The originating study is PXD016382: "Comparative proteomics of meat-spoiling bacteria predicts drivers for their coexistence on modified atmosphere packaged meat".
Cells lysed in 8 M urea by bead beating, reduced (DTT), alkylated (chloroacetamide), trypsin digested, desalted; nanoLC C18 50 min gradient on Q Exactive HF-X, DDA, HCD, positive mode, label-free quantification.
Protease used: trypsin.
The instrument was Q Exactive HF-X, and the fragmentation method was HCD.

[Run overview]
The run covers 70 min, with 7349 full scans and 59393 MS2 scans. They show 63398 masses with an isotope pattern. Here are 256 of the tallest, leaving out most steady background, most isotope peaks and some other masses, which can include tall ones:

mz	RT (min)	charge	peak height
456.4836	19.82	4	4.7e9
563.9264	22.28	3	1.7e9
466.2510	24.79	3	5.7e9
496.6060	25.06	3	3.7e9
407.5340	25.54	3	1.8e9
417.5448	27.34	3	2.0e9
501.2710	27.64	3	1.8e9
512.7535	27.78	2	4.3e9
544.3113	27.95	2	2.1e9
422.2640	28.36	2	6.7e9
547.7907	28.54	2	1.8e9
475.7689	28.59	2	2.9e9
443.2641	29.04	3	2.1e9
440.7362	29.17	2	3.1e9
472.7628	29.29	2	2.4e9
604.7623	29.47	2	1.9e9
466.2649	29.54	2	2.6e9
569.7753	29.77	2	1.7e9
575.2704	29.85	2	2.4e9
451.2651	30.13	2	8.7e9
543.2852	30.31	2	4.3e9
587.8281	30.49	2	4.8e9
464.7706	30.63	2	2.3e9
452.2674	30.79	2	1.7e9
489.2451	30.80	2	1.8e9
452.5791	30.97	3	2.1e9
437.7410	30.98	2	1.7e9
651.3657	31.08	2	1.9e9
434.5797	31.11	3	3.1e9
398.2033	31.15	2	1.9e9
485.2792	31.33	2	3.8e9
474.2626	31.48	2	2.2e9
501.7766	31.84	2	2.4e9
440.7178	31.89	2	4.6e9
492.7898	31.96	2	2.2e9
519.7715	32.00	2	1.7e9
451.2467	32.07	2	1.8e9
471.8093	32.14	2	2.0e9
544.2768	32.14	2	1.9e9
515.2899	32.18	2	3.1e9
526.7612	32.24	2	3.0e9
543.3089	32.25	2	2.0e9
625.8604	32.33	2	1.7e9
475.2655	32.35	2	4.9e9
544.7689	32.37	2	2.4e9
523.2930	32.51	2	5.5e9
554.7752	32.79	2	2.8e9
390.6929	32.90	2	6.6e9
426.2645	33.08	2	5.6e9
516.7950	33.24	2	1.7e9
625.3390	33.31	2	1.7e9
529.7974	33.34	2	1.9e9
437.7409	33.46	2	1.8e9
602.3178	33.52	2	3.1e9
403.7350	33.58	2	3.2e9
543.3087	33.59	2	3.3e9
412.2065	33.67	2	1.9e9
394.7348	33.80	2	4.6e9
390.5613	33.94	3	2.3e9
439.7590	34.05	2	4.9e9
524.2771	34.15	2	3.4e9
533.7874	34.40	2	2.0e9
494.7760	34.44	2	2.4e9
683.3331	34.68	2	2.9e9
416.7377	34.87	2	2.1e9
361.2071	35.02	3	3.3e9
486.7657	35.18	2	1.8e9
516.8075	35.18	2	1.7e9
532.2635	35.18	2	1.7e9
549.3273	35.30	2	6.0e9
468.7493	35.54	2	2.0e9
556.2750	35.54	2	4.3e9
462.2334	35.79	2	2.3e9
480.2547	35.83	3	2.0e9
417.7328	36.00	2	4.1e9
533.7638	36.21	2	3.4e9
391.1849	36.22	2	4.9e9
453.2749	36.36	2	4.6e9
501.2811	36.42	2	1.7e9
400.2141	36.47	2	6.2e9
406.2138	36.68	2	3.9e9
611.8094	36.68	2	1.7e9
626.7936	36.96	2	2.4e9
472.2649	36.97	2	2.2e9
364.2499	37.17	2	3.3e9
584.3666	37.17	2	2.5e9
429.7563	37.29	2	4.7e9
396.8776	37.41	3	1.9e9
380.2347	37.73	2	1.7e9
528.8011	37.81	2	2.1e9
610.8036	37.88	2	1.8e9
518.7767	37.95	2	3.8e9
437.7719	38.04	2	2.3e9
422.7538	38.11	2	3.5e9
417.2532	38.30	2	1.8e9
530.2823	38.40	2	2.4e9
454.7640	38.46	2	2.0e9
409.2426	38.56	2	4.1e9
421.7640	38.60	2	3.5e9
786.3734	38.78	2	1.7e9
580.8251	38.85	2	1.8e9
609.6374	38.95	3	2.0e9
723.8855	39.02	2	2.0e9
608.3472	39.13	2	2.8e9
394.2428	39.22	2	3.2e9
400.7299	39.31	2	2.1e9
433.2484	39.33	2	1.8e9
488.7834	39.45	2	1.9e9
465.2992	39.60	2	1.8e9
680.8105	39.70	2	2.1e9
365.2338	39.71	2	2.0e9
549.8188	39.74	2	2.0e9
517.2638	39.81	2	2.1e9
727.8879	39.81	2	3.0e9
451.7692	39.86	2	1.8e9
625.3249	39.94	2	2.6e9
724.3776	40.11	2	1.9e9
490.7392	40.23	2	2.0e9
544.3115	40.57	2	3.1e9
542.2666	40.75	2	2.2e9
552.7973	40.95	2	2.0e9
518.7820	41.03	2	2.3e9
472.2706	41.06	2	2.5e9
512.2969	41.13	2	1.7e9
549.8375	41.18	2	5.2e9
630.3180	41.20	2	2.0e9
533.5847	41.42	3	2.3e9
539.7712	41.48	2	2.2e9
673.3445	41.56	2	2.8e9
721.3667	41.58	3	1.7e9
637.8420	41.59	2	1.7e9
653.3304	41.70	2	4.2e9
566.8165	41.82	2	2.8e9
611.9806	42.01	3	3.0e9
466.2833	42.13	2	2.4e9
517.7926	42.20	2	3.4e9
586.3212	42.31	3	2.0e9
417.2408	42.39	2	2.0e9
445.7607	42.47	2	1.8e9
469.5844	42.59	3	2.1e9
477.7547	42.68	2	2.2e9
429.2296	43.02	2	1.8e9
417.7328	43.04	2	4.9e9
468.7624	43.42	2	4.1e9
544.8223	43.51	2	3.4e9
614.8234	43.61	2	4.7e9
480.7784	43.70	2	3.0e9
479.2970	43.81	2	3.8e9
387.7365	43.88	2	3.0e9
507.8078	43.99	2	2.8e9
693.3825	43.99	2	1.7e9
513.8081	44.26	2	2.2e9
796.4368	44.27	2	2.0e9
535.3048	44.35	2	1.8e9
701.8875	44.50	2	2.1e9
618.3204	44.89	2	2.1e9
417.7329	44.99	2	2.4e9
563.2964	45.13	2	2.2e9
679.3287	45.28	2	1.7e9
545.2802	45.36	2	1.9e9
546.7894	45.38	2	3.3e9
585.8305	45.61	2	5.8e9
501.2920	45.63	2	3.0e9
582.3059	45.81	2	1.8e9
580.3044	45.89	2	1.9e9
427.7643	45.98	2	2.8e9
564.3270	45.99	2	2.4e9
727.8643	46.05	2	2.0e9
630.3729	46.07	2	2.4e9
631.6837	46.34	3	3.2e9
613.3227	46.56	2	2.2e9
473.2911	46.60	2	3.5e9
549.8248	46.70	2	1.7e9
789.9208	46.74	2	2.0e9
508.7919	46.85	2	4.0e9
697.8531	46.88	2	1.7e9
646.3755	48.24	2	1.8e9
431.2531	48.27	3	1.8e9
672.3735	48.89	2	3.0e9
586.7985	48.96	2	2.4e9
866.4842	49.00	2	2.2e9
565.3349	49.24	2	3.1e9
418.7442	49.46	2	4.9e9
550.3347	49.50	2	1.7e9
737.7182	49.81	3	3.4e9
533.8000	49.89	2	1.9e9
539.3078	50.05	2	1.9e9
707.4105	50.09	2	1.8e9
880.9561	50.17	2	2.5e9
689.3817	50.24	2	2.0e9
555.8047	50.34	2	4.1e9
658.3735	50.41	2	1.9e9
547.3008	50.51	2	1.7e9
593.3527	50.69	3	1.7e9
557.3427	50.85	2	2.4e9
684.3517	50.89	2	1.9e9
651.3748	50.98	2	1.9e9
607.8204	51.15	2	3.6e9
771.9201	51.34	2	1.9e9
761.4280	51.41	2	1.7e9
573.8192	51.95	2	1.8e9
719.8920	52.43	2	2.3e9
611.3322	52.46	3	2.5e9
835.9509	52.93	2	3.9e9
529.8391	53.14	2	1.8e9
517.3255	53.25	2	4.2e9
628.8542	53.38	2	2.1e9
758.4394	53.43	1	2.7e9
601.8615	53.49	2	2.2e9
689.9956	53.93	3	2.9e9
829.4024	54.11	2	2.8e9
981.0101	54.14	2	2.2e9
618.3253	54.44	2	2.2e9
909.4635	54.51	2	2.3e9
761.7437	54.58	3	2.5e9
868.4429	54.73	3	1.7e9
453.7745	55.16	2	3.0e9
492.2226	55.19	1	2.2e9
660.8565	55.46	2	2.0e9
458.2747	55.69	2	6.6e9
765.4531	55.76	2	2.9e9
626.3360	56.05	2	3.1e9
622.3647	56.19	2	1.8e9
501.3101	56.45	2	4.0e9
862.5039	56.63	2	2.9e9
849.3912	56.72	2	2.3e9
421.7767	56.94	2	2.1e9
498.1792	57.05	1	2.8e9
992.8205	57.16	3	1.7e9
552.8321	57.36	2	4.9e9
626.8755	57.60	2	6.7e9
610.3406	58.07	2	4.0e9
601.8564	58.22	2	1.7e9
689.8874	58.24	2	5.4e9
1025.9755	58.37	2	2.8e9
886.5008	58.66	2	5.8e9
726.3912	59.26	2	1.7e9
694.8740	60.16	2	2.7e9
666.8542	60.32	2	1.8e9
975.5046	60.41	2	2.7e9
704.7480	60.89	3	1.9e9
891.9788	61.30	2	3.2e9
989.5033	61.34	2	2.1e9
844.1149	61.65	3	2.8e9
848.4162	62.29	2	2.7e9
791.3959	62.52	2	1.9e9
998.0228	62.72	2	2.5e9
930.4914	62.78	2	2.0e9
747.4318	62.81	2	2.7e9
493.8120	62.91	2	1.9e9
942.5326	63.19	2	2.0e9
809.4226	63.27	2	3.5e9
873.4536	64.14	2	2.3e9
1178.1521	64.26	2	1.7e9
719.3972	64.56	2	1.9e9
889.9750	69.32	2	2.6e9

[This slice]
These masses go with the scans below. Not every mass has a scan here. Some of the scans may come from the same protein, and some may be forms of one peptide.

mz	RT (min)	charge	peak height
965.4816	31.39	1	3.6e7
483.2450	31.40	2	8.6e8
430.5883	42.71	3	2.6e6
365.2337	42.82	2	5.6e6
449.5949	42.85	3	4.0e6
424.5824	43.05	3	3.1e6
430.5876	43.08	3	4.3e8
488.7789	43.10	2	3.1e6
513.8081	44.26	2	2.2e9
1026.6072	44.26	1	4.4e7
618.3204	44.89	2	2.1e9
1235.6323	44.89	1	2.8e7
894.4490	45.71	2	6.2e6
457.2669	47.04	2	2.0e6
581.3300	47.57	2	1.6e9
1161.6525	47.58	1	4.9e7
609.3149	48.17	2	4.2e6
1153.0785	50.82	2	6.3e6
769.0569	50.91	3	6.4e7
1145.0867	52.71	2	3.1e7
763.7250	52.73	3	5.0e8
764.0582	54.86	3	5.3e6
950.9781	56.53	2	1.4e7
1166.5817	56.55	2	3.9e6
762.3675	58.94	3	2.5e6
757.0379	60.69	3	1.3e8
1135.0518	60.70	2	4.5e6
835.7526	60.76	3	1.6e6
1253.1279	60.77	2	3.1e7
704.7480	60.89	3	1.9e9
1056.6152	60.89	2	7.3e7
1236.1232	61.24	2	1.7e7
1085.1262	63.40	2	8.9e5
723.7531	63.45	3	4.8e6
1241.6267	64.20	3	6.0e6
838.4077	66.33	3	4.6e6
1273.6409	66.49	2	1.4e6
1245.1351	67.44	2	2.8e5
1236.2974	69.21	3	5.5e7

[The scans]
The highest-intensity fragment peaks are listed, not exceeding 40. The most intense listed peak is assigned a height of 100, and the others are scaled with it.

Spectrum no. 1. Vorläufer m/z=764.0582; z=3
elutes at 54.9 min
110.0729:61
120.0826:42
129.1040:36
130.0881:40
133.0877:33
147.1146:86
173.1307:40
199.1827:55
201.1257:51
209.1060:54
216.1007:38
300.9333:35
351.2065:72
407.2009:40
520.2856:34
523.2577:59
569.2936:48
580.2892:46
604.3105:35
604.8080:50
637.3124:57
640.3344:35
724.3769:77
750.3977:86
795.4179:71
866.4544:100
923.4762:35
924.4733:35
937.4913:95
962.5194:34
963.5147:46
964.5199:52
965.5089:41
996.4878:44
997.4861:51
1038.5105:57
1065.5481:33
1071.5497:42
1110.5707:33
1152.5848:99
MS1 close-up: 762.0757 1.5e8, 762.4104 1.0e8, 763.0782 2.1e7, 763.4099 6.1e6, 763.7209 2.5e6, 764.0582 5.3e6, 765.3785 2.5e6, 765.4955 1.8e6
Fragment matches: imm H at 110.0729, imm F at 120.0826, y1-H2O at 129.1040, y1-NH3 at 130.0881, y1 at 147.1146, internal-IS-CO at 173.1307, internal-IS at 201.1257, b2 at 209.1060, internal-SQ at 216.1007, y3 at 407.2009, y4 at 520.2856, b12^2+ at 569.2936, b6 at 580.2892, b7 at 637.3124, y6 at 724.3769, b8 at 750.3977, y7 at 795.4179, y8 at 866.4544, y9 at 937.4913, b11 at 1038.5105, y10 at 1065.5481, y11 at 1152.5848
Putative peptide: AHASNVGISSNVSQAAAGFLMEK with an M+1 precursor (prob. 99%)

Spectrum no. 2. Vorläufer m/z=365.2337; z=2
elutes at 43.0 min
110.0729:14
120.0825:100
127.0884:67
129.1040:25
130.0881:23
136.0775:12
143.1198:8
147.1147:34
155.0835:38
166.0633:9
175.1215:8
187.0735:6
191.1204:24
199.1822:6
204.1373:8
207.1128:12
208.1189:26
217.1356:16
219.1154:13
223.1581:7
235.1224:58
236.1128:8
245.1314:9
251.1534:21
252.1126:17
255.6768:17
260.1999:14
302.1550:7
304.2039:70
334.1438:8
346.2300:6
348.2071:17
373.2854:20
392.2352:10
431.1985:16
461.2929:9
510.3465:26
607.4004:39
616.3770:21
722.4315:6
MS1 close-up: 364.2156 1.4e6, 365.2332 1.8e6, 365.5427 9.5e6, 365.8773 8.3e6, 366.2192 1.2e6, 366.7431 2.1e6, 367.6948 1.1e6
Fragment matches: y1-NH3 at 130.0881, a2 at 143.1198, y1 at 147.1147, y2 at 204.1373, y6 at 616.3770
Putative peptide: LGELLGK (prob. 70%)

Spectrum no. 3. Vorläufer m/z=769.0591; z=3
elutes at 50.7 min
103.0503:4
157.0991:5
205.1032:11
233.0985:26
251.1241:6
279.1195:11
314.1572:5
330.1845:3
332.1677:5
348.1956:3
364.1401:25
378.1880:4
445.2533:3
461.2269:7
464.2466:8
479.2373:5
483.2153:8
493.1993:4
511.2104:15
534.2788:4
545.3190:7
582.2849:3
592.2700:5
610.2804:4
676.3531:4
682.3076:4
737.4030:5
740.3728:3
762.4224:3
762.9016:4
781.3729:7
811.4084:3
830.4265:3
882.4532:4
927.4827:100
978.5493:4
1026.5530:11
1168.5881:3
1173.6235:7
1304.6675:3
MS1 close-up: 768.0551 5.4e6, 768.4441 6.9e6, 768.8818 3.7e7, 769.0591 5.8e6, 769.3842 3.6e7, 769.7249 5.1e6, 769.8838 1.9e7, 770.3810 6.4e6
Fragment matches: y6 at 740.3728, y7 at 811.4084, y8 at 882.4532, y11 at 1168.5881
Putative peptide: AHASNVGISSNVSQAAAGFLM(ox)EK (prob. 60%)

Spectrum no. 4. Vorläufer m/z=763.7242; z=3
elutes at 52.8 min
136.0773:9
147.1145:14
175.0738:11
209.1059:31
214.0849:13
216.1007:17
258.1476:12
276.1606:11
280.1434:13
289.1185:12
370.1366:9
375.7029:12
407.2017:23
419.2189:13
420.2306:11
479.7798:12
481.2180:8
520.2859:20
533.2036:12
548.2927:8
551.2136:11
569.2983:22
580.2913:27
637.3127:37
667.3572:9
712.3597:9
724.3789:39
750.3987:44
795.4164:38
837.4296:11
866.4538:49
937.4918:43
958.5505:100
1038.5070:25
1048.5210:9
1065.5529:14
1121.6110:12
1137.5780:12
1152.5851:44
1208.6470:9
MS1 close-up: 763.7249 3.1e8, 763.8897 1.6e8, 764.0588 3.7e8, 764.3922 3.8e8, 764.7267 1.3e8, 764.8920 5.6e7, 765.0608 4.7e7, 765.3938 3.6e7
Fragment matches: y1 at 147.1145, internal-SS at 175.0738, b2 at 209.1059, internal-SQ at 216.1007, y2-H2O at 258.1476, y2 at 276.1606, b3 at 280.1434, internal-SSN at 289.1185, b8^2+ at 375.7029, y3 at 407.2017, b9^2+ at 419.2189, b5 at 481.2180, y4 at 520.2859, b12^2+ at 569.2983, b6 at 580.2913, b7 at 637.3127, y5 at 667.3572, b15^2+ at 712.3597, y6 at 724.3789, b8 at 750.3987, y7 at 795.4164, b9 at 837.4296, y8 at 866.4538, y9 at 937.4918, b11 at 1038.5070, y10-NH3 at 1048.5210, y10 at 1065.5529, b12 at 1137.5780, y11 at 1152.5851
Putative peptide: AHASNVGISSNVSQAAAGFLMEK (prob. 99%)

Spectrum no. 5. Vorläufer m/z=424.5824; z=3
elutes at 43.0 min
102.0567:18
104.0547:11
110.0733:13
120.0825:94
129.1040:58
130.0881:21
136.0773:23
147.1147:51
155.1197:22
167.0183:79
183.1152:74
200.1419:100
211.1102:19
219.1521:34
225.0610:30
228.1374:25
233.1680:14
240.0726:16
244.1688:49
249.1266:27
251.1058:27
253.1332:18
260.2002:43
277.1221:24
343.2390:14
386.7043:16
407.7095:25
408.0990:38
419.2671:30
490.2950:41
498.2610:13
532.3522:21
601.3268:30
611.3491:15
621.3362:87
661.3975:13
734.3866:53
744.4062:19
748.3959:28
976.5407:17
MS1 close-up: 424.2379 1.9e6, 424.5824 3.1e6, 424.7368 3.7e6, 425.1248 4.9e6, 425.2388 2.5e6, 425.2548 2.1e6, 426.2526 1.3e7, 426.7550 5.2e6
Fragment matches: imm E at 102.0567, y1-H2O at 129.1040, y1-NH3 at 130.0881, y1 at 147.1147, y4 at 419.2671, b5 at 498.2610, y5 at 532.3522, b6 at 611.3491, y6 at 661.3975, y9 at 976.5407
Putative peptide: LT(-h2o)VSDLELSGKK (prob. 35%)

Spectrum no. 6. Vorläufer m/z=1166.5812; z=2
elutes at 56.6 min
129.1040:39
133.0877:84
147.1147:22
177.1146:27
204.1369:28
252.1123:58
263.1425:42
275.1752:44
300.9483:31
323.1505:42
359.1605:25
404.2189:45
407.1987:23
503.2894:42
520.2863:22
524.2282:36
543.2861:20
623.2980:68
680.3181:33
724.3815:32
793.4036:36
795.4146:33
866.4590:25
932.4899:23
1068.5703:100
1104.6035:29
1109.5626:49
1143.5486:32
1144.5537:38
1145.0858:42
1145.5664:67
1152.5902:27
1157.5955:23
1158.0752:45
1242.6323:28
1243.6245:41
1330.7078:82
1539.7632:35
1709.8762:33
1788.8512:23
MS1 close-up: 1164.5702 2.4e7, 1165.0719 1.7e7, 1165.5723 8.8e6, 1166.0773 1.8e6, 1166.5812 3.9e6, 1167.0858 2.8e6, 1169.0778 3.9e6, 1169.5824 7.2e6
Relative to scan 4, this peptide measures about 43.00 Da heavier. The peaks in common include that scan's y1, y3, y4, y6, y7, y8 and y11. Moved by the same mass: that scan's b5 to 524.2282, b6 to 623.2980, b7 to 680.3181, b8 to 793.4036.
Fragment matches: y1-H2O at 129.1040, y1 at 147.1147, b2 at 252.1123, b3 at 323.1505, y3 at 407.1987, y4 at 520.2863, b5 at 524.2282, b6 at 623.2980, b7 at 680.3181, y6 at 724.3815, b8 at 793.4036, y7 at 795.4146, y8 at 866.4590, y22^2+ at 1109.5626, y11 at 1152.5902, prec-NH3^2+ at 1158.0752, y15 at 1539.7632, y17 at 1709.8762
Putative peptide: (carb)-AHASNVGISSNVSQAAAGFLMEK (prob. 85%)

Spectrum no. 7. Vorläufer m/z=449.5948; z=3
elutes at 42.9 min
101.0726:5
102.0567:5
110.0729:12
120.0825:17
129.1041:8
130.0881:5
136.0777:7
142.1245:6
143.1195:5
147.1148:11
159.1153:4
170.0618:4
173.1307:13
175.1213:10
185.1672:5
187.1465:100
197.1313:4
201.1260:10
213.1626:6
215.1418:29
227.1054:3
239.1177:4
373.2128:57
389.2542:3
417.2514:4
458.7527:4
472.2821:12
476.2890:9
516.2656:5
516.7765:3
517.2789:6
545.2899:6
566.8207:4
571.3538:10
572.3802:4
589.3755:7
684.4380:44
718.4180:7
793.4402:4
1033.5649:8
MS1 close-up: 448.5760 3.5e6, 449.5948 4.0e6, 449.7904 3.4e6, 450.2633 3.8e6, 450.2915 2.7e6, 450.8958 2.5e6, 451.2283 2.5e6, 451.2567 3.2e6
Fragment matches: imm E at 102.0567, y1-H2O at 129.1041, y1-NH3 at 130.0881, y1 at 147.1148, internal-TV-CO at 173.1307, a2 at 187.1465, b2-H2O at 197.1313, internal-TV at 201.1260, b2 at 215.1418, y3 at 389.2542, y4 at 476.2890, y10^2+ at 566.8207, y5 at 589.3755, y6 at 718.4180, y9 at 1033.5649
Putative peptide: LTVSDLELSGK(cam)K (prob. 75%)

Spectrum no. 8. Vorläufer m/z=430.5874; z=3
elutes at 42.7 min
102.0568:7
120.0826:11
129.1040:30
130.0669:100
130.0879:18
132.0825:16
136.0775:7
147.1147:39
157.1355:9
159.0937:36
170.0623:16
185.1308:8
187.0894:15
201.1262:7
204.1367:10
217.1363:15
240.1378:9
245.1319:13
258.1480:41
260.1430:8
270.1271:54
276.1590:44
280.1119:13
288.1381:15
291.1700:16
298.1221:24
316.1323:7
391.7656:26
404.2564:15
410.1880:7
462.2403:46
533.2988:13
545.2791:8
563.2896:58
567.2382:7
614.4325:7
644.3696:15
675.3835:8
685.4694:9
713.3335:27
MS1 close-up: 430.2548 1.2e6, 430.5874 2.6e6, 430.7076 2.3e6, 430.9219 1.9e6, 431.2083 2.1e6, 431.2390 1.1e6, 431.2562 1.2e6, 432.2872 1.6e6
Fragment matches: imm E at 102.0568, y1-H2O at 129.1040, y1-NH3 at 130.0879, y1 at 147.1147, y2 at 204.1367, y5-H2O^2+ at 258.1480, y3 at 291.1700, y4 at 404.2564, y5 at 533.2988, b6 at 644.3696
Putative peptide: KLTVSDLELSGK (prob. 99%)

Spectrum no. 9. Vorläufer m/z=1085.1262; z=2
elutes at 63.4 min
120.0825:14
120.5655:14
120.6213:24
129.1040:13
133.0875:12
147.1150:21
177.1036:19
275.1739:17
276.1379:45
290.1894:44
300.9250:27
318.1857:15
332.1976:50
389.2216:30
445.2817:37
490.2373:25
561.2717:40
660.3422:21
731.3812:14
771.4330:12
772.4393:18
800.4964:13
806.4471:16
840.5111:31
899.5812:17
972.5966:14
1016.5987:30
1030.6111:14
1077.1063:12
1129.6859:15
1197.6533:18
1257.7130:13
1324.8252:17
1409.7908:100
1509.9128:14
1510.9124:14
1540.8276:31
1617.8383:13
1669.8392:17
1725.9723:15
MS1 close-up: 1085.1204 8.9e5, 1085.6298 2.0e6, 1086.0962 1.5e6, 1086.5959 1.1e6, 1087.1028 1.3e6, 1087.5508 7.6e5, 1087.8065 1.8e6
Fragment matches: imm F at 120.0825, y1-H2O at 129.1040, y1 at 147.1150, a1 at 177.1036, y3 at 275.1739, a2 at 290.1894, b2 at 318.1857, y4 at 332.1976, y5 at 445.2817, b4 at 490.2373, b5 at 561.2717, b6 at 660.3422, b7 at 731.3812, b15^2+ at 806.4471, y17^2+ at 840.5111, y10 at 972.5966, b11 at 1197.6533, y13 at 1324.8252, y15 at 1509.9128, y15 iso1 at 1510.9124, b14 at 1540.8276
Putative peptide: (cam)-FLGDAVANPVRPFVAIIGGAK (prob. 70%)

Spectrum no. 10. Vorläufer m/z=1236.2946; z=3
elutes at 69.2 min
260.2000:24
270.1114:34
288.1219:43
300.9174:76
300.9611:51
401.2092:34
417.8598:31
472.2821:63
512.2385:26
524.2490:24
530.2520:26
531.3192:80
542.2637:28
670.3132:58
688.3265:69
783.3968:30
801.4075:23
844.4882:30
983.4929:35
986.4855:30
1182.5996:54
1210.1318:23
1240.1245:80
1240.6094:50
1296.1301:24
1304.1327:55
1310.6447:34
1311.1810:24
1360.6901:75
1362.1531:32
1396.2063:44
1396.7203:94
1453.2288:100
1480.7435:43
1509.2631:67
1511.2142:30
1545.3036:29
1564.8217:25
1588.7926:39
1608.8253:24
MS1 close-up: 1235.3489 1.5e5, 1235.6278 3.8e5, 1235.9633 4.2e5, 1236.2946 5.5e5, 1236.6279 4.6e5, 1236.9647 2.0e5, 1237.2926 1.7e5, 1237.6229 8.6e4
Fragment matches: b3-H2O at 270.1114, b3 at 288.1219, b4 at 401.2092, b5-H2O at 512.2385, b5 at 530.2520, y5 at 531.3192, b7-H2O at 670.3132, b7 at 688.3265, b8-H2O at 783.3968, b8 at 801.4075, y8 at 844.4882, y17^2+ at 983.4929, b10 at 986.4855, y21^2+ at 1182.5996, y22^2+ at 1240.1245, y23^2+ at 1304.1327, y24^2+ at 1360.6901, y25^2+ at 1396.2063, y26^2+ at 1453.2288, y28^2+ at 1545.3036, y29^2+ at 1588.7926
Putative peptide: GTELESAINALQDGEVLMVENTRFEDVVDGVEVK with an M+1 precursor (prob. 90%)

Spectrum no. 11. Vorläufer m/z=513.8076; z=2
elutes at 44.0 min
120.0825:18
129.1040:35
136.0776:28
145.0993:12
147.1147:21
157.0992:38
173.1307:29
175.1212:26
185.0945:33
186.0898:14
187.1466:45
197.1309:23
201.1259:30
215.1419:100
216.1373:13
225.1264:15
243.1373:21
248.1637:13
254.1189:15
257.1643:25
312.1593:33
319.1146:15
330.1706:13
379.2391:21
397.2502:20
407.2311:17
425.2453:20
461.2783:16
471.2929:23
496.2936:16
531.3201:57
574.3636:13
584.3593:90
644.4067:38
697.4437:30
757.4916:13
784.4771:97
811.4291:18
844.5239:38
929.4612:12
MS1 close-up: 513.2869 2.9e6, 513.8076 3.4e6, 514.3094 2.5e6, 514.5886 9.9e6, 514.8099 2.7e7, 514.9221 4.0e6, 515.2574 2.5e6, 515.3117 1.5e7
Fragment matches: internal-LS-CO at 173.1307, y1 at 175.1212, internal-PV at 197.1309, internal-LS at 201.1259, a2 at 215.1419, b2-H2O at 225.1264, b2 at 243.1373, y5^2+ at 257.1643, b3-H2O at 312.1593, b3 at 330.1706, b4-H2O at 425.2453, y5-NH3 at 496.2936, y6 at 584.3593, y7 at 697.4437, y8 at 784.4771
Putative peptide: ELSLAPVAAR (prob. 99%)

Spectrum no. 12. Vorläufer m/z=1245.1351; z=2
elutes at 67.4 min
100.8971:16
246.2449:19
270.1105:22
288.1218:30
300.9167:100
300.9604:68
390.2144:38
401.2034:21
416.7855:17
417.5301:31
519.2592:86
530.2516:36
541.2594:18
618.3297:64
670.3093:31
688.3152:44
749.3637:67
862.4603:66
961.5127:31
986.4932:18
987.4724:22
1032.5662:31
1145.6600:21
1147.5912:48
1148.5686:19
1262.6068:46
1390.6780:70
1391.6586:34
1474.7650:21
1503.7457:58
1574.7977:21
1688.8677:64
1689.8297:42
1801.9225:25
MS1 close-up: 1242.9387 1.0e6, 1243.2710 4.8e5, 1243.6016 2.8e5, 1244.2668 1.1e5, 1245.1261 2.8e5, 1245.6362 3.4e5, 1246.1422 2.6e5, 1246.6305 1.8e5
Fragment matches: b3-H2O at 270.1105, b3 at 288.1218, y3 at 390.2144, b4 at 401.2034, y4 at 519.2592, b5 at 530.2516, y5 at 618.3297, b7-H2O at 670.3093, b7 at 688.3152, y6 at 749.3637, y7 at 862.4603, y8 at 961.5127, b10 at 986.4932, y10 at 1147.5912, y11 at 1262.6068, y12 at 1390.6780, y13 at 1503.7457, y14 at 1574.7977, y15 at 1688.8677, y16 at 1801.9225
Putative peptide: GTELESAINALQDGEVLMVENTR (prob. 99%)

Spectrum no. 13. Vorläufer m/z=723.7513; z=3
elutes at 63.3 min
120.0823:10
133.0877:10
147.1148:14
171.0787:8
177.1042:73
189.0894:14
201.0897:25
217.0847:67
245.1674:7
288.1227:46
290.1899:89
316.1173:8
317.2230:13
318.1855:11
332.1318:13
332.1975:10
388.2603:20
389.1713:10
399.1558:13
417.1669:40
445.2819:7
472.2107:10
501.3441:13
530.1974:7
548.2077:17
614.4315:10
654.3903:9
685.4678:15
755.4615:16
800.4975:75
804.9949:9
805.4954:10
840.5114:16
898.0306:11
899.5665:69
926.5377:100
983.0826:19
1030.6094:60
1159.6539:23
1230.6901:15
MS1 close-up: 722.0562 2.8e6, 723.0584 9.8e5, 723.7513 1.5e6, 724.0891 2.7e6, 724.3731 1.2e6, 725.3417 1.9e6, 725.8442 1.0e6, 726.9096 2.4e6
Fragment matches: imm F at 120.0823, y1 at 147.1148, a1 at 177.1042, a2 at 290.1899, b2 at 318.1855, y4 at 332.1975, y5 at 445.2819, y15^2+ at 755.4615, y16^2+ at 804.9949, y16^2+ iso1 at 805.4954, y17^2+ at 840.5114, y18^2+ at 898.0306, y19^2+ at 926.5377, y20^2+ at 983.0826
Putative peptide: (cam)-FLGDAVANPVRPFVAIIGGAK (prob. 35%)

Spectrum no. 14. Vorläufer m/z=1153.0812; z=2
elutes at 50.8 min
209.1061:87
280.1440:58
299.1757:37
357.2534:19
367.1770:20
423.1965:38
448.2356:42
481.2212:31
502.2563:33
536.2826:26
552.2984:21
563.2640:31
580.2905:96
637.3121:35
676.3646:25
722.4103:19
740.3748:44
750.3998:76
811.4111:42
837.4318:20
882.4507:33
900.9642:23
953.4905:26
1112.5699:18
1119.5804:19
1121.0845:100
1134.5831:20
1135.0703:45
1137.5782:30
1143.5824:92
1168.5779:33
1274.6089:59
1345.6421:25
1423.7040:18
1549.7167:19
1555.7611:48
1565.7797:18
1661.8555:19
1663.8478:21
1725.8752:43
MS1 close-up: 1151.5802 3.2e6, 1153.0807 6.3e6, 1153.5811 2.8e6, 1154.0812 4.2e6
Compared with scan 4, the neutral mass is about 16.00 Da heavier. Shared peaks include scan 4's b2, b3, b5, b6, b7, b8, b9 and b12. Shifted by that mass: scan 4's y3 to 423.1965, y4 to 536.2826, y6 to 740.3748, y7 to 811.4111, y8 to 882.4507.
Fragment matches: b2 at 209.1061, b3 at 280.1440, b4 at 367.1770, y3 at 423.1965, b5 at 481.2212, y4 at 536.2826, a6 at 552.2984, b6-NH3 at 563.2640, b6 at 580.2905, b7 at 637.3121, y6 at 740.3748, b8 at 750.3998, y7 at 811.4111, b9 at 837.4318, y8 at 882.4507, y9 at 953.4905, prec-CH4SO^2+ at 1121.0845, b12 at 1137.5782, y11 at 1168.5779, b15 at 1423.7040, y15 at 1555.7611, b17 at 1565.7797, y17 at 1725.8752
Putative peptide: AHASNVGISSNVSQAAAGFLM(ox)EK (prob. 99%)

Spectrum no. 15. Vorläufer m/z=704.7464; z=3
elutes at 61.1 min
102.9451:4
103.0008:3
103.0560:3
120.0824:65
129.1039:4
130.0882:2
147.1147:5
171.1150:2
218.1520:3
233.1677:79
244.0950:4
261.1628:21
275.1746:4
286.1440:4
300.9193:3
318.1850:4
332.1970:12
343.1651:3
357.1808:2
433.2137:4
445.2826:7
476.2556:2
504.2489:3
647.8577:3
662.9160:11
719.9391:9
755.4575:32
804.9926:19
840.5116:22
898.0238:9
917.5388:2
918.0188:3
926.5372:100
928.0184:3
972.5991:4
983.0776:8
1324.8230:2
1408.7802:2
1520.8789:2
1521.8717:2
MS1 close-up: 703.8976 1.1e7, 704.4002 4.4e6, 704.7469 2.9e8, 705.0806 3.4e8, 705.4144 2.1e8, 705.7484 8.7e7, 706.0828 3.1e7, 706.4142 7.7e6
Fragment matches: imm F at 120.0824, y1-H2O at 129.1039, y1-NH3 at 130.0882, y1 at 147.1147, internal-LG at 171.1150, y2 at 218.1520, a2 at 233.1677, internal-GDA at 244.0950, b2 at 261.1628, y3 at 275.1746, internal-LGD at 286.1440, b3 at 318.1850, y4 at 332.1970, internal-GDAV at 343.1651, internal-LGDA at 357.1808, b4 at 433.2137, y5 at 445.2826, a5 at 476.2556, b5 at 504.2489, y13^2+ at 662.9160, y14^2+ at 719.9391, y15^2+ at 755.4575, y16^2+ at 804.9926, y17^2+ at 840.5116, y18^2+ at 898.0238, y19-H2O^2+ at 917.5388, y19-NH3^2+ at 918.0188, y19^2+ at 926.5372, y10 at 972.5991, y20^2+ at 983.0776, y13 at 1324.8230
Putative peptide: FLGDAVANPVRPFVAIIGGAK (prob. 99%)

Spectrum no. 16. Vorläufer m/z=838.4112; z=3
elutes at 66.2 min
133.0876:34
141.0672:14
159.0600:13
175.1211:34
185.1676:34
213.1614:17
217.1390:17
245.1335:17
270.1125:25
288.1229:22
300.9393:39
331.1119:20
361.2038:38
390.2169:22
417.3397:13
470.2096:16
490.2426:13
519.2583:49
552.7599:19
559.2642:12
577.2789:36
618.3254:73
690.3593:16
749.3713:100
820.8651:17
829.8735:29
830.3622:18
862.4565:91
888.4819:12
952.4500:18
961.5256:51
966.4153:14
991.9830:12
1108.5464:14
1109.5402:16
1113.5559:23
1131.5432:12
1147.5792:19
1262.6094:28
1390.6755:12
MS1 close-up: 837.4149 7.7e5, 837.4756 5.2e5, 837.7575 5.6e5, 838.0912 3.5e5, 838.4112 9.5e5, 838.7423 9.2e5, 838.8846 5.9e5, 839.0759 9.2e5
Relative to scan 12, this peptide measures about 23.96 Da heavier. Shared peaks include scan 12's y4, y5, y6, y7, y8, y10, y11 and y12.
Fragment matches: b2-H2O at 141.0672, y1 at 175.1211, internal-VL-CO at 185.1676, internal-VL at 213.1614, internal-LM-CO at 217.1390, internal-LM at 245.1335, b3-H2O at 270.1125, b3 at 288.1229, y3 at 390.2169, y4 at 519.2583, y5 at 618.3254, y6 at 749.3713, y7 at 862.4565, y8 at 961.5256, y20^2+ at 1113.5559, y10 at 1147.5792, y11 at 1262.6094, y12 at 1390.6755
Putative peptide: GTELESAINALQDGEVLMVENTR with an aluminium ion in place of three protons (+23.958 Da); the site is not settled (prob. 90%)

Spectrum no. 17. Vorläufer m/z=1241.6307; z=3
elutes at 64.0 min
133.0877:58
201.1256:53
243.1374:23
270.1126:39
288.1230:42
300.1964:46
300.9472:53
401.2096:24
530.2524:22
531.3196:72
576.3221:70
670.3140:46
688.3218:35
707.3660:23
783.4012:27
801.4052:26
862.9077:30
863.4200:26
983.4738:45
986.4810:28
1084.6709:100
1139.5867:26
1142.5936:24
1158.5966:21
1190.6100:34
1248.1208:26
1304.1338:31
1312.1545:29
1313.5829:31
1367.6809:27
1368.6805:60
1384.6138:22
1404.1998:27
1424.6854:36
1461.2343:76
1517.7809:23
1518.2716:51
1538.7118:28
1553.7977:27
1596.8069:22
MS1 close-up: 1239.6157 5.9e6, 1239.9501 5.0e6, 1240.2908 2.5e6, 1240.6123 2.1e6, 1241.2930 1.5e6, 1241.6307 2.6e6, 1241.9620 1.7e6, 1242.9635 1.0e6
Fragment matches: internal-EL at 243.1374, b3-H2O at 270.1126, b3 at 288.1230, b4 at 401.2096, b5 at 530.2524, y5 at 531.3196, b7-H2O at 670.3140, b7 at 688.3218, b8-H2O at 783.4012, b8 at 801.4052, b10 at 986.4810, y21-CH4SO^2+ at 1158.5966, y21^2+ at 1190.6100, y22^2+ at 1248.1208, y23^2+ at 1312.1545, y24^2+ at 1368.6805, y25^2+ at 1404.1998, y26^2+ at 1461.2343, y27^2+ at 1517.7809, y27^2+ iso1 at 1518.2716, y29^2+ at 1596.8069
Putative peptide: GTELESAINALQDGEVLM(ox)VENTRFEDVVDGVEVK with an M+1 precursor (prob. 90%)

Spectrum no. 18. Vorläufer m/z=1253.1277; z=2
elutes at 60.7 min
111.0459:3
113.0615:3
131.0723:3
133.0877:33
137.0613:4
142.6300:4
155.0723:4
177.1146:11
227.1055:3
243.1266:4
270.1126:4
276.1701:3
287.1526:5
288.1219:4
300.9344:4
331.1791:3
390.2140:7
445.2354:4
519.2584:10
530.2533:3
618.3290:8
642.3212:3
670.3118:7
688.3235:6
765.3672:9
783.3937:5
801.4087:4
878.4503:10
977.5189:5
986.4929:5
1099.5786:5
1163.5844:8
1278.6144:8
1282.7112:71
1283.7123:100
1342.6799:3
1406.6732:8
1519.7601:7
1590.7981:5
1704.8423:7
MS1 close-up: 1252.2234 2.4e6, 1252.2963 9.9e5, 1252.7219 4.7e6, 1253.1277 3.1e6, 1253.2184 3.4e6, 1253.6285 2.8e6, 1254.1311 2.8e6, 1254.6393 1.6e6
Against scan 12, this peptide measures about 15.99 Da heavier. The peaks in common include that scan's b3, b5, b7, b10, y3, y4 and y5. Shifted by that mass: scan 12's y7 to 878.4503, y8 to 977.5189, y10 to 1163.5844, y11 to 1278.6144, y12 to 1406.6732.
Fragment matches: b3-H2O at 270.1126, y2 at 276.1701, b3 at 288.1219, y3 at 390.2140, y4 at 519.2584, b5 at 530.2533, y5 at 618.3290, b7-H2O at 670.3118, b7 at 688.3235, y6 at 765.3672, b8-H2O at 783.3937, b8 at 801.4087, y7 at 878.4503, y8 at 977.5189, b10 at 986.4929, b11 at 1099.5786, y10 at 1163.5844, y11 at 1278.6144, y12-CH4SO at 1342.6799, y12 at 1406.6732, y13 at 1519.7601, y14 at 1590.7981, y15 at 1704.8423
Putative peptide: GTELESAINALQDGEVLM(ox)VENTR (prob. 99%)

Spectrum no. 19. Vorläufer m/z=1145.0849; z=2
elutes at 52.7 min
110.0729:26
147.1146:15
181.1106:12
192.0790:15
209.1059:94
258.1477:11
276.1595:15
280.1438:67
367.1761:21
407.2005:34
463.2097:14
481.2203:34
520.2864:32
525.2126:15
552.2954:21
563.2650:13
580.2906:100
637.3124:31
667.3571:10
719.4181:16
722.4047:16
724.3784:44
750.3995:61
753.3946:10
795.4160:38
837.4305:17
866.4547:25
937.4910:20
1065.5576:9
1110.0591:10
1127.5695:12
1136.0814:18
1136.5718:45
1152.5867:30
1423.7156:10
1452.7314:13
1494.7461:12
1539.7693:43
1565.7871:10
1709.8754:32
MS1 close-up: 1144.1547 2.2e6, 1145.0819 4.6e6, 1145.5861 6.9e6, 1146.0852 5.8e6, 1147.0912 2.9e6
The same neutral mass as scan 4, in a different charge state and at about the same time. Shared peaks include scan 4's y4, y5, y6, y7, y8, y9, y10 and y11.
Fragment matches: imm H at 110.0729, y1 at 147.1146, a2 at 181.1106, b2 at 209.1059, y2-H2O at 258.1477, y2 at 276.1595, b3 at 280.1438, b4 at 367.1761, y3 at 407.2005, b5-H2O at 463.2097, b5 at 481.2203, y4 at 520.2864, a6 at 552.2954, b6-NH3 at 563.2650, b6 at 580.2906, b7 at 637.3124, y5 at 667.3571, a8 at 722.4047, y6 at 724.3784, b8 at 750.3995, y7 at 795.4160, b9 at 837.4305, y8 at 866.4547, y9 at 937.4910, y10 at 1065.5576, prec-H2O^2+ at 1136.0814, prec-NH3^2+ at 1136.5718, y11 at 1152.5867, b15 at 1423.7156, y14 at 1452.7314, b16 at 1494.7461, y15 at 1539.7693, b17 at 1565.7871, y17 at 1709.8754
Putative peptide: AHASNVGISSNVSQAAAGFLMEK (prob. 99%)

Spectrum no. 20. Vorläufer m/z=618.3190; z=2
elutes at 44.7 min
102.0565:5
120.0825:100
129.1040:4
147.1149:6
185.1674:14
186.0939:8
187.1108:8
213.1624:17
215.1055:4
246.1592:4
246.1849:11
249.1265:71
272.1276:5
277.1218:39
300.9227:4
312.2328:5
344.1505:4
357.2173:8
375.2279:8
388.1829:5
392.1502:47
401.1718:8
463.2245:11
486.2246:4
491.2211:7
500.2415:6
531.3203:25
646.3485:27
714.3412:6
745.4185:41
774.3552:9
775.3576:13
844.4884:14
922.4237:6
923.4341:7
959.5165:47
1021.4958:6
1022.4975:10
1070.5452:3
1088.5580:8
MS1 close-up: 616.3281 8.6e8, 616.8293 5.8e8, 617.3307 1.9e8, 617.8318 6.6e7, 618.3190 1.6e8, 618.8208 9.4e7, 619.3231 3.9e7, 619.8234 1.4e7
Fragment matches: imm E at 102.0565, imm F at 120.0825, y1-H2O at 129.1040, y1 at 147.1149, internal-DV-CO at 187.1108, internal-DV at 215.1055, y2 at 246.1849, a2 at 249.1265, internal-VDG at 272.1276, b2 at 277.1218, internal-EDV at 344.1505, y3-H2O at 357.2173, y3 at 375.2279, b3 at 392.1502, internal-DGVE at 401.1718, a4 at 463.2245, b4 at 491.2211, y5 at 531.3203, y6 at 646.3485, y7 at 745.4185, y8 at 844.4884, y9 at 959.5165, y10-H2O at 1070.5452, y10 at 1088.5580
Putative peptide: FEDVVDGVEVK (prob. 99%)

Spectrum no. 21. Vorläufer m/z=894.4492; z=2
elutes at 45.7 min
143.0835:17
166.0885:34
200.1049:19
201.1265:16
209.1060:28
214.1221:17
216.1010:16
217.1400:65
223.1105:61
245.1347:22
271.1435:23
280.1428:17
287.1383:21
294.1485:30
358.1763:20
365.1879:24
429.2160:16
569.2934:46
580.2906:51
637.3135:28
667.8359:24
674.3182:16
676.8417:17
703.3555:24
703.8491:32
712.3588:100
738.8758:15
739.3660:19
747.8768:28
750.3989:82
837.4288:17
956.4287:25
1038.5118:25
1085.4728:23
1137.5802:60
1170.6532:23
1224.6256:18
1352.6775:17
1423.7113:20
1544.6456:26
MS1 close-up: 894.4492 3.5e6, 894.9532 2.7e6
Against scan 4, this peptide measures about 501.27 Da lighter. The peaks in common include scan 4's b6, b7, b8, b9, b11, b12, b12^2+ and b15^2+. Moved by the same mass: scan 4's y5 to 166.0885 (y1 here), y6 to 223.1105 (y2 here), y7 to 294.1485 (y3 here), y8 to 365.1879 (y4 here).
Fragment matches: internal-AA at 143.0835, y1 at 166.0885, internal-QA at 200.1049, internal-IS at 201.1265, b2 at 209.1060, internal-NV at 214.1221, internal-SQ at 216.1010, y2 at 223.1105, internal-NVG at 271.1435, b3 at 280.1428, internal-SQA at 287.1383, y3 at 294.1485, internal-SNVG at 358.1763, y4 at 365.1879, internal-NVSQ at 429.2160, b12^2+ at 569.2934, b6 at 580.2906, b7 at 637.3135, b14-H2O^2+ at 667.8359, b14^2+ at 676.8417, b15-H2O^2+ at 703.3555, b15-NH3^2+ at 703.8491, b15^2+ at 712.3588, b16-H2O^2+ at 738.8758, b16-NH3^2+ at 739.3660, b16^2+ at 747.8768, b8 at 750.3989, b9 at 837.4288, b11 at 1038.5118, b12 at 1137.5802, b14 at 1352.6775, b15 at 1423.7113
Putative peptide: AHASNVGISSNVSQAAAGF (prob. 99%)

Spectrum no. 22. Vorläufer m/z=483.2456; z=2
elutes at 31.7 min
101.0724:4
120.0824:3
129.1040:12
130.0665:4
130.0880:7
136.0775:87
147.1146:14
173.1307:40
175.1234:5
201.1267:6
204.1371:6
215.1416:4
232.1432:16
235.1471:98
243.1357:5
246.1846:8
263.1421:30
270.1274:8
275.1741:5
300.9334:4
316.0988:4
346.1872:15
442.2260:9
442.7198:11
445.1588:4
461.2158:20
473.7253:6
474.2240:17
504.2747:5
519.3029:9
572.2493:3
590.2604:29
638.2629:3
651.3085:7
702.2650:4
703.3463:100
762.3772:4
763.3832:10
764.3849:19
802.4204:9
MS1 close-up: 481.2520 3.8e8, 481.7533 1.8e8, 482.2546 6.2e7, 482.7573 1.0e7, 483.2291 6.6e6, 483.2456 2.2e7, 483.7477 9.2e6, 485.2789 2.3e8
Fragment matches: imm Y at 136.0775, y1 at 175.1234, internal-LE-CO at 215.1416, y2 at 232.1432, a2 at 235.1471, internal-LE at 243.1357, b2 at 263.1421, y3 at 346.1872, y4 at 461.2158, y5-H2O at 572.2493, y5 at 590.2604, y6 at 703.3463, y7 at 802.4204
Putative peptide: YVLEN(deam)NGR (prob. 85%); YVLENN(deam)GR (prob. 15%)

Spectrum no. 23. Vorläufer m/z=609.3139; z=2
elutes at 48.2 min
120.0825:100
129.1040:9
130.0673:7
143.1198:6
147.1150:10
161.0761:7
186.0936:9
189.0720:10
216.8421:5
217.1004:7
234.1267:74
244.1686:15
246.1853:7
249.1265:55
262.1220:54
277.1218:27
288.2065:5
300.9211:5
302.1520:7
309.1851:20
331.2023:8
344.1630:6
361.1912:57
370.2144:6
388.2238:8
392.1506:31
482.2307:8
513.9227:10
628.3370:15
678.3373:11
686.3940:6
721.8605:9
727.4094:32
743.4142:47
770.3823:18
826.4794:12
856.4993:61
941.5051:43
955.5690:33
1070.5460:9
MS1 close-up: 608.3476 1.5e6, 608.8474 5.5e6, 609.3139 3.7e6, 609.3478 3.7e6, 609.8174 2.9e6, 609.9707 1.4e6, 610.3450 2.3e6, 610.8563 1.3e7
Relative to scan 20, the neutral mass is about 18.01 Da lighter. Recurring here: that scan's b2, b3, y1 and y2. Moved by the same mass: scan 20's y6 to 628.3370, y7 to 727.4094, y8 to 826.4794, y9 to 941.5051, y10 to 1070.5460.
Fragment matches: imm F at 120.0825, y1-H2O at 129.1040, y1 at 147.1150, y2 at 246.1853, a2 at 249.1265, b2 at 277.1218, b3 at 392.1506, y6 at 628.3370, y7 at 727.4094, y8 at 826.4794, y9 at 941.5051, y10 at 1070.5460
Putative peptide: FEDVVD(-h2o)GVEVK (prob. 60%); FEDVVDGVE(-h2o)VK (prob. 25%)

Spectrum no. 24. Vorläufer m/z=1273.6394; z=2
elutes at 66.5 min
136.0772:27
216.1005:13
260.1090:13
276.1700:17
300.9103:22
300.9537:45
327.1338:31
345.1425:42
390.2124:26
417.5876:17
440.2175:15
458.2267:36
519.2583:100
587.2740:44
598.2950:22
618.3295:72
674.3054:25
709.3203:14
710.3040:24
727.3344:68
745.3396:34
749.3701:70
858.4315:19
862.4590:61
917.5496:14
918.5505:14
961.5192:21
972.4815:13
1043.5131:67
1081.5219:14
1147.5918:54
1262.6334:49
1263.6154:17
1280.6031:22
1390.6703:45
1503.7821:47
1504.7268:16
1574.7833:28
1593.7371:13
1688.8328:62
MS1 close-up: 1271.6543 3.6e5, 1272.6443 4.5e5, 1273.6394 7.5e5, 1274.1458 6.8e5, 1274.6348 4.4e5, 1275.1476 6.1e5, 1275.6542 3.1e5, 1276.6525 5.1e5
Compared with scan 12, the neutral mass is about 57.01 Da heavier. Recurring here: that scan's y6, y7, y8, y10, y11, y12, y14 and y15. Moved by the same mass: scan 12's b5 to 587.2740, b7 to 745.3396, b10 to 1043.5131.
Fragment matches: b2 at 216.1005, y2 at 276.1700, b3-H2O at 327.1338, b3 at 345.1425, y3 at 390.2124, b4-H2O at 440.2175, b4 at 458.2267, y4 at 519.2583, b5 at 587.2740, y5 at 618.3295, b6 at 674.3054, b7-H2O at 727.3344, b7 at 745.3396, y6 at 749.3701, b8 at 858.4315, y7 at 862.4590, y8 at 961.5192, b9 at 972.4815, b10 at 1043.5131, y10 at 1147.5918, y11 at 1262.6334, y12 at 1390.6703, y13 at 1503.7821, y14 at 1574.7833, y15 at 1688.8328
Putative peptide: (cam)-GTELESAINALQDGEVLMVENTR (prob. 75%)

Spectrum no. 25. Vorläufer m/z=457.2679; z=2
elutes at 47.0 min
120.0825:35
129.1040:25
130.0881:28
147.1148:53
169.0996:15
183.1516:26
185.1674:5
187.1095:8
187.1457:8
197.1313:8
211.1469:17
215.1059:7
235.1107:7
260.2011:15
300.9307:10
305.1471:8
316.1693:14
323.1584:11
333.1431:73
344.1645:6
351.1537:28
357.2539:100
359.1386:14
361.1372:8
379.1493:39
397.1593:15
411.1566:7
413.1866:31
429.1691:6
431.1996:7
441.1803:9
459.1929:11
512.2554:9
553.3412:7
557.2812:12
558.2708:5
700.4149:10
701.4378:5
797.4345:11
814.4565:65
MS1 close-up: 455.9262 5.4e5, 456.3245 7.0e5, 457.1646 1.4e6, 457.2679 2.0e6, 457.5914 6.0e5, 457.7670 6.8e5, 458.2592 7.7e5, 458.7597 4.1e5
Fragment matches: imm F at 120.0825, y1-H2O at 129.1040, y1-NH3 at 130.0881, y1 at 147.1148, a2 at 169.0996, internal-PI-CO at 183.1516, internal-VP at 197.1313, internal-PI at 211.1469, y2 at 260.2011, a3 at 316.1693, b3 at 344.1645, y3 at 357.2539, internal-D(-h2o)FN at 359.1386, b4-NH3 at 441.1803, y5-NH3 at 553.3412, b5 at 557.2812, y6-NH3 at 700.4149, y7-NH3 at 797.4345, y7 at 814.4565
Putative peptide: VD(-h2o)FNVPIK (prob. 80%)

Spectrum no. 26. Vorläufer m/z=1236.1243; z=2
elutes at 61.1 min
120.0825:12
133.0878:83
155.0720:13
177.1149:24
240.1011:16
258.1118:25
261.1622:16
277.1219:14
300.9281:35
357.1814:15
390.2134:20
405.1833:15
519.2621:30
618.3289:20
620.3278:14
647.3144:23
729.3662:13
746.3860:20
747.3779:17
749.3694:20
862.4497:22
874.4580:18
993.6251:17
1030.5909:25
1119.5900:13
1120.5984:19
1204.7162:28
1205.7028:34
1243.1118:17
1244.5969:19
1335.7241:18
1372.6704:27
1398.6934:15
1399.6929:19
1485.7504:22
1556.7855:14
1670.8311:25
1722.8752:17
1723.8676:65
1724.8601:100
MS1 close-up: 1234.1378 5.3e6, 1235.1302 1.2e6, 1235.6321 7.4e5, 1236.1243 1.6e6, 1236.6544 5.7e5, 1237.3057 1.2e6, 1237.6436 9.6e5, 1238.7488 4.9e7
Compared with scan 12, the neutral mass is about 18.02 Da lighter. The peaks in common include scan 12's y3, y4, y5, y6 and y7. Shifted by that mass: that scan's y11 to 1244.5969, y12 to 1372.6704, y13 to 1485.7504, y14 to 1556.7855, y15 to 1670.8311.
Fragment matches: y3 at 390.2134, y4 at 519.2621, y5 at 618.3289, y6 at 749.3694, y7 at 862.4497, y11 at 1244.5969, y12 at 1372.6704, y13 at 1485.7504, y14 at 1556.7855, y15 at 1670.8311, b17 at 1722.8752
Putative peptide: GTELESAINALQD(-h2o)GEVLMVENTR (prob. 60%); GTELESAINALQDGE(-h2o)VLMVENTR (prob. 30%)

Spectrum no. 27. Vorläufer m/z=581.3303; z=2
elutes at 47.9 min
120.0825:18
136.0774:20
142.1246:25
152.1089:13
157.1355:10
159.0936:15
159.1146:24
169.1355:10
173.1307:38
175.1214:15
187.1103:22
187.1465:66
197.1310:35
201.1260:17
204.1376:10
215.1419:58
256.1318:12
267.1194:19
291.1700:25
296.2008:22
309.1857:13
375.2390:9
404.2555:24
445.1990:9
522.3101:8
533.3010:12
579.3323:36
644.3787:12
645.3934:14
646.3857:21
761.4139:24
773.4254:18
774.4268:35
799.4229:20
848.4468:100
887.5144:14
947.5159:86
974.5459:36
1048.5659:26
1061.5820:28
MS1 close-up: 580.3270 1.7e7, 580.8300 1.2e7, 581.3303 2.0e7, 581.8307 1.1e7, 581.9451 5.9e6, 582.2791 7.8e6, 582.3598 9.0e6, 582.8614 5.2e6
Relative to scan 8, the neutral mass is about 128.09 Da lighter. Shared peaks include scan 8's y2, y3, y4 and y5.
Fragment matches: internal-TV-CO at 173.1307, y2-NH3 at 187.1103, a2 at 187.1465, b2-H2O at 197.1310, internal-TV at 201.1260, y2 at 204.1376, b2 at 215.1419, y3 at 291.1700, b3-H2O at 296.2008, y4 at 404.2555, internal-SDLE at 445.1990, y5 at 533.3010, y6 at 646.3857, y7 at 761.4139, y8 at 848.4468, y9 at 947.5159, y10 at 1048.5659
Putative peptide: LTVSDLELSGK (prob. 99%)

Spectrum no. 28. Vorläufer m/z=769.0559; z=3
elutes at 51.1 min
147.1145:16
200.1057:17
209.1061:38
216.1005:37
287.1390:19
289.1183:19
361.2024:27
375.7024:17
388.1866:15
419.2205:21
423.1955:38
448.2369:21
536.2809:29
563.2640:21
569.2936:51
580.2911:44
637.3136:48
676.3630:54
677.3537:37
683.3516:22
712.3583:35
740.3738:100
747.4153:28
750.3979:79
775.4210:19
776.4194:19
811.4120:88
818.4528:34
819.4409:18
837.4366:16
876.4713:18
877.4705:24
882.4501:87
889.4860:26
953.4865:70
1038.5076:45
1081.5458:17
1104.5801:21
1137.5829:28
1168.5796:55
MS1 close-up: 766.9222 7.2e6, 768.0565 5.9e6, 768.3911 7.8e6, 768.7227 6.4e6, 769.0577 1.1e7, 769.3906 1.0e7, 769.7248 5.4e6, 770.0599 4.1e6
Same neutral mass as scan 14, at another charge and at about the same time. Shared peaks include that scan's b12, y3, y4, y6, y7, y8, y9 and y11.
Fragment matches: y1 at 147.1145, internal-QA at 200.1057, b2 at 209.1061, internal-SQ at 216.1005, internal-SQA at 287.1390, internal-SSN at 289.1183, b8^2+ at 375.7024, internal-SSNV at 388.1866, b9^2+ at 419.2205, y3 at 423.1955, y4 at 536.2809, b6-NH3 at 563.2640, b12^2+ at 569.2936, b6 at 580.2911, b7 at 637.3136, y5 at 683.3516, b15^2+ at 712.3583, y6 at 740.3738, y7-CH4SO at 747.4153, b8 at 750.3979, y7 at 811.4120, y8-CH4SO at 818.4528, b9 at 837.4366, y8 at 882.4501, y9-CH4SO at 889.4860, y9 at 953.4865, b11 at 1038.5076, y10 at 1081.5458, y11-CH4SO at 1104.5801, b12 at 1137.5829, y11 at 1168.5796
Putative peptide: AHASNVGISSNVSQAAAGFLM(ox)EK (prob. 99%)

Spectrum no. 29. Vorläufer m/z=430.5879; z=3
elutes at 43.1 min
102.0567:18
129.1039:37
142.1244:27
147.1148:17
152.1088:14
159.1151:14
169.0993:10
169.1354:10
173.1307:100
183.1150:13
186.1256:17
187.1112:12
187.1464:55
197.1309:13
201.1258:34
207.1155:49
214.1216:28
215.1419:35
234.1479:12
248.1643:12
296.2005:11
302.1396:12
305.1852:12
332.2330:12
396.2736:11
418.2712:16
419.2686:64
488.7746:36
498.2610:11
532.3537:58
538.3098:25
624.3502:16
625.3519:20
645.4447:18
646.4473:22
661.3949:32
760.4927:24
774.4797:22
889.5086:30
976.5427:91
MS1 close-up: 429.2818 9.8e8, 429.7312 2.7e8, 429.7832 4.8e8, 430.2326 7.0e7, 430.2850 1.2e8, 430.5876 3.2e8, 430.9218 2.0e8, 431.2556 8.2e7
Compared with scan 27, this peptide measures about 128.10 Da heavier. Shared peaks include scan 27's b2. Moved by the same mass: that scan's y2 to 332.2330 (y3 here), y3 to 419.2686 (y4 here), y4 to 532.3537 (y5 here), y5 to 661.3949 (y6 here), y6 to 774.4797 (y7 here).
Fragment matches: imm E at 102.0567, y1-H2O at 129.1039, y1 at 147.1148, internal-VS-CO at 159.1151, internal-VS-H2O at 169.0993, internal-TV-CO at 173.1307, internal-TV-H2O at 183.1150, internal-GK at 186.1256, internal-VS at 187.1112, a2 at 187.1464, b2-H2O at 197.1309, internal-TV at 201.1258, b2 at 215.1419, b3-H2O at 296.2005, internal-VSD at 302.1396, y3 at 332.2330, y4 at 419.2686, y9^2+ at 488.7746, b5-H2O at 498.2610, y5 at 532.3537, y10^2+ at 538.3098, y6 at 661.3949, y7 at 774.4797, y8 at 889.5086, y9 at 976.5427
Putative peptide: LTVSDLELSGKK (prob. 99%)

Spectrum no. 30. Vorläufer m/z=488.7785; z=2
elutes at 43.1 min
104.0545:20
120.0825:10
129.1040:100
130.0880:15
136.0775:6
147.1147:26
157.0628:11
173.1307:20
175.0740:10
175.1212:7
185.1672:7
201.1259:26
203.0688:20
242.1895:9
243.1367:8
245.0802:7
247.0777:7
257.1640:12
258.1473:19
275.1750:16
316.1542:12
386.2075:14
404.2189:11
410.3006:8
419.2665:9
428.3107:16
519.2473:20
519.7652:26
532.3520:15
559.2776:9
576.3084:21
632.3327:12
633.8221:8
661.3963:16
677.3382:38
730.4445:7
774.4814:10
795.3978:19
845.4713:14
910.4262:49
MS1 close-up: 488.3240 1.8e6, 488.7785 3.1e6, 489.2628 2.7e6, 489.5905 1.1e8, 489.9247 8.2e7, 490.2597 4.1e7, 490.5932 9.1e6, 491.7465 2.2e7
Against scan 29, the neutral mass is about 313.20 Da lighter. The two peak together, so the shorter may have broken off the longer in the ion source. Shared peaks include scan 29's y1, y4, y5, y6 and y7.
Fragment matches: y1-H2O at 129.1040, y1-NH3 at 130.0880, y1 at 147.1147, a2 at 175.0740, b2 at 203.0688, internal-LSG at 258.1473, b3 at 316.1542, y4 at 419.2665, y5 at 532.3520, y6 at 661.3963, y7 at 774.4814
Putative peptide: SDLELSGKK (prob. 99%)

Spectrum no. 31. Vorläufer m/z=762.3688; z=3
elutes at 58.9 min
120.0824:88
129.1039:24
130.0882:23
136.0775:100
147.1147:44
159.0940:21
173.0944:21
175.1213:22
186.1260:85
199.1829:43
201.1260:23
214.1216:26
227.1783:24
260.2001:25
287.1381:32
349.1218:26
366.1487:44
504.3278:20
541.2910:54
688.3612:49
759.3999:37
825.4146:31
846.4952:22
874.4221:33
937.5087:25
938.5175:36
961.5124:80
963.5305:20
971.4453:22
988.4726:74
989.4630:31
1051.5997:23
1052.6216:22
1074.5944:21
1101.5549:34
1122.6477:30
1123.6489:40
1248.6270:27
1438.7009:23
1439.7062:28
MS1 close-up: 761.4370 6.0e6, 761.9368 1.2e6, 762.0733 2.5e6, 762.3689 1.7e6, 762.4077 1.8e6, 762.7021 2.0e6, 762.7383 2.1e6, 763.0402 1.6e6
Fragment matches: imm F at 120.0824, imm Y at 136.0775, imm W at 159.0940, internal-TA at 173.0944, y1 at 175.1213, internal-SL at 201.1260, b2 at 366.1487, y5 at 541.2910, y6 at 688.3612, y7 at 759.3999, y8 at 874.4221, y9-NH3 at 971.4453, y9 at 988.4726, y10 at 1101.5549, y11 at 1248.6270
Putative peptide: YW(ox)ASLGDDLFINDAFGTAHR (prob. 40%)

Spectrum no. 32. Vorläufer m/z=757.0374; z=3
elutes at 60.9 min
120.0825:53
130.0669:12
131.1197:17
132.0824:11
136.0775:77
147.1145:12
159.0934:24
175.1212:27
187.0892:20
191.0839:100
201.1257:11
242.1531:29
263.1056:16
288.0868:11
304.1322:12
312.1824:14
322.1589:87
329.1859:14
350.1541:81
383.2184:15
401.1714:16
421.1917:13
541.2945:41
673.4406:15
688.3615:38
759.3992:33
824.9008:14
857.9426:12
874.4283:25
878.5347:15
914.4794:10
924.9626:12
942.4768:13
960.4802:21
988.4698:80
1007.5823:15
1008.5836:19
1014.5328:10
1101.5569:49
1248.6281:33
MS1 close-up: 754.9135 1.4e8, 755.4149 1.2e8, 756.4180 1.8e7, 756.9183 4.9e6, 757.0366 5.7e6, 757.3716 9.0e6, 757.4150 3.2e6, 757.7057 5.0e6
Fragment matches: imm F at 120.0825, imm Y at 136.0775, imm W at 159.0934, y1 at 175.1212, internal-SL at 201.1257, internal-GDD at 288.0868, y2 at 312.1824, a2 at 322.1589, internal-ASLG at 329.1859, b2 at 350.1541, y3 at 383.2184, internal-LGDD at 401.1714, b3 at 421.1917, y5 at 541.2945, y6 at 688.3615, y7 at 759.3992, y15^2+ at 824.9008, y8 at 874.4283, y17^2+ at 924.9626, y18^2+ at 960.4802, y9 at 988.4698, y10 at 1101.5569, y11 at 1248.6281
Putative peptide: YWASLGDDLFINDAFGTAHR (prob. 99%)

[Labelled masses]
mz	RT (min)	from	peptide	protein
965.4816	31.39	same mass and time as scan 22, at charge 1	YVLEN(deam)NGR (site uncertain)	pgk
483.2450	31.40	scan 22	YVLEN(deam)NGR (site uncertain)	pgk
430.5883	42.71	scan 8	KLTVSDLELSGK	pgk
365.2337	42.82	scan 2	LGELLGK (uncertain)	pgk, if the peptide is right
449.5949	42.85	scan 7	LTVSDLELSGK(cam)K (uncertain)	pgk, if the peptide is right
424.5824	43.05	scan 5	LT(-h2o)VSDLELSGKK (only a guess)	pgk, if the peptide is right
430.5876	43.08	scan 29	LTVSDLELSGKK	pgk
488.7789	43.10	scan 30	SDLELSGKK	pgk
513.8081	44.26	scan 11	ELSLAPVAAR	pgk
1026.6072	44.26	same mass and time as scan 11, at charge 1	ELSLAPVAAR	pgk
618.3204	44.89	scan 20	FEDVVDGVEVK	pgk
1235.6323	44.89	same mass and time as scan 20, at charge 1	FEDVVDGVEVK	pgk
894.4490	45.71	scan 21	AHASNVGISSNVSQAAAGF	pgk
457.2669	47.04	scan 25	VD(-h2o)FNVPIK (uncertain)	pgk, if the peptide is right
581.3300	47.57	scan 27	LTVSDLELSGK	pgk
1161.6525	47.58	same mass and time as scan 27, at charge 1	LTVSDLELSGK	pgk
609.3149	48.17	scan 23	FEDVVD(-h2o)GVEVK (site uncertain)	pgk
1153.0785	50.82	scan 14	AHASNVGISSNVSQAAAGFLM(ox)EK	pgk
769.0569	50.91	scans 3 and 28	AHASNVGISSNVSQAAAGFLM(ox)EK	pgk
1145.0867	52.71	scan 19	AHASNVGISSNVSQAAAGFLMEK	pgk
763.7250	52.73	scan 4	AHASNVGISSNVSQAAAGFLMEK	pgk
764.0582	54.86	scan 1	AHASNVGISSNVSQAAAGFLMEK with an M+1 precursor	pgk
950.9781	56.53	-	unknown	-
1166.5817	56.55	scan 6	(carb)-AHASNVGISSNVSQAAAGFLMEK	pgk
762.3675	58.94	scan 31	YW(ox)ASLGDDLFINDAFGTAHR (only a guess)	pgk, if the peptide is right
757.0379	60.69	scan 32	YWASLGDDLFINDAFGTAHR	pgk
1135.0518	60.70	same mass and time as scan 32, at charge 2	YWASLGDDLFINDAFGTAHR	pgk
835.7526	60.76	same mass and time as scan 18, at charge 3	GTELESAINALQDGEVLM(ox)VENTR	pgk
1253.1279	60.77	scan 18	GTELESAINALQDGEVLM(ox)VENTR	pgk
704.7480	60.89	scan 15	FLGDAVANPVRPFVAIIGGAK	pgk
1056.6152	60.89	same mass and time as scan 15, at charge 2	FLGDAVANPVRPFVAIIGGAK	pgk
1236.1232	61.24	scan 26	GTELESAINALQD(-h2o)GEVLMVENTR (site uncertain)	pgk
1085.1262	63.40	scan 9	(cam)-FLGDAVANPVRPFVAIIGGAK (uncertain)	pgk, if the peptide is right
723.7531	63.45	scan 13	(cam)-FLGDAVANPVRPFVAIIGGAK (only a guess)	pgk, if the peptide is right
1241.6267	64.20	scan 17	GTELESAINALQDGEVLM(ox)VENTRFEDVVDGVEVK with an M+1 precursor	pgk
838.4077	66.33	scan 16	GTELESAINALQDGEVLMVENTR, carrying an aluminium ion in place of three protons (+23.958 Da) at an undetermined site	pgk
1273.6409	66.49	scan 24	(cam)-GTELESAINALQDGEVLMVENTR (uncertain)	pgk, if the peptide is right
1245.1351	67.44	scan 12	GTELESAINALQDGEVLMVENTR	pgk
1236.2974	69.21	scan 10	GTELESAINALQDGEVLMVENTRFEDVVDGVEVK with an M+1 precursor	pgk

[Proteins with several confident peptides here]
- Scans 1, 4, 6, 8, 10, 11, 12, 14, 15, 16, 17, 18, 19, 20, 21, 22, 23, 26, 27, 28, 29, 30 and 32: 13 peptides of Phosphoglycerate kinase (pgk, A0A9Q3SV66). These scans cover residues 3-15, 46-53, 71-80, 97-130, 142-184 and 188-208 of its 405 residues. Scans 2, 3, 5, 7, 9, 13, 24, 25 and 31 may belong here too.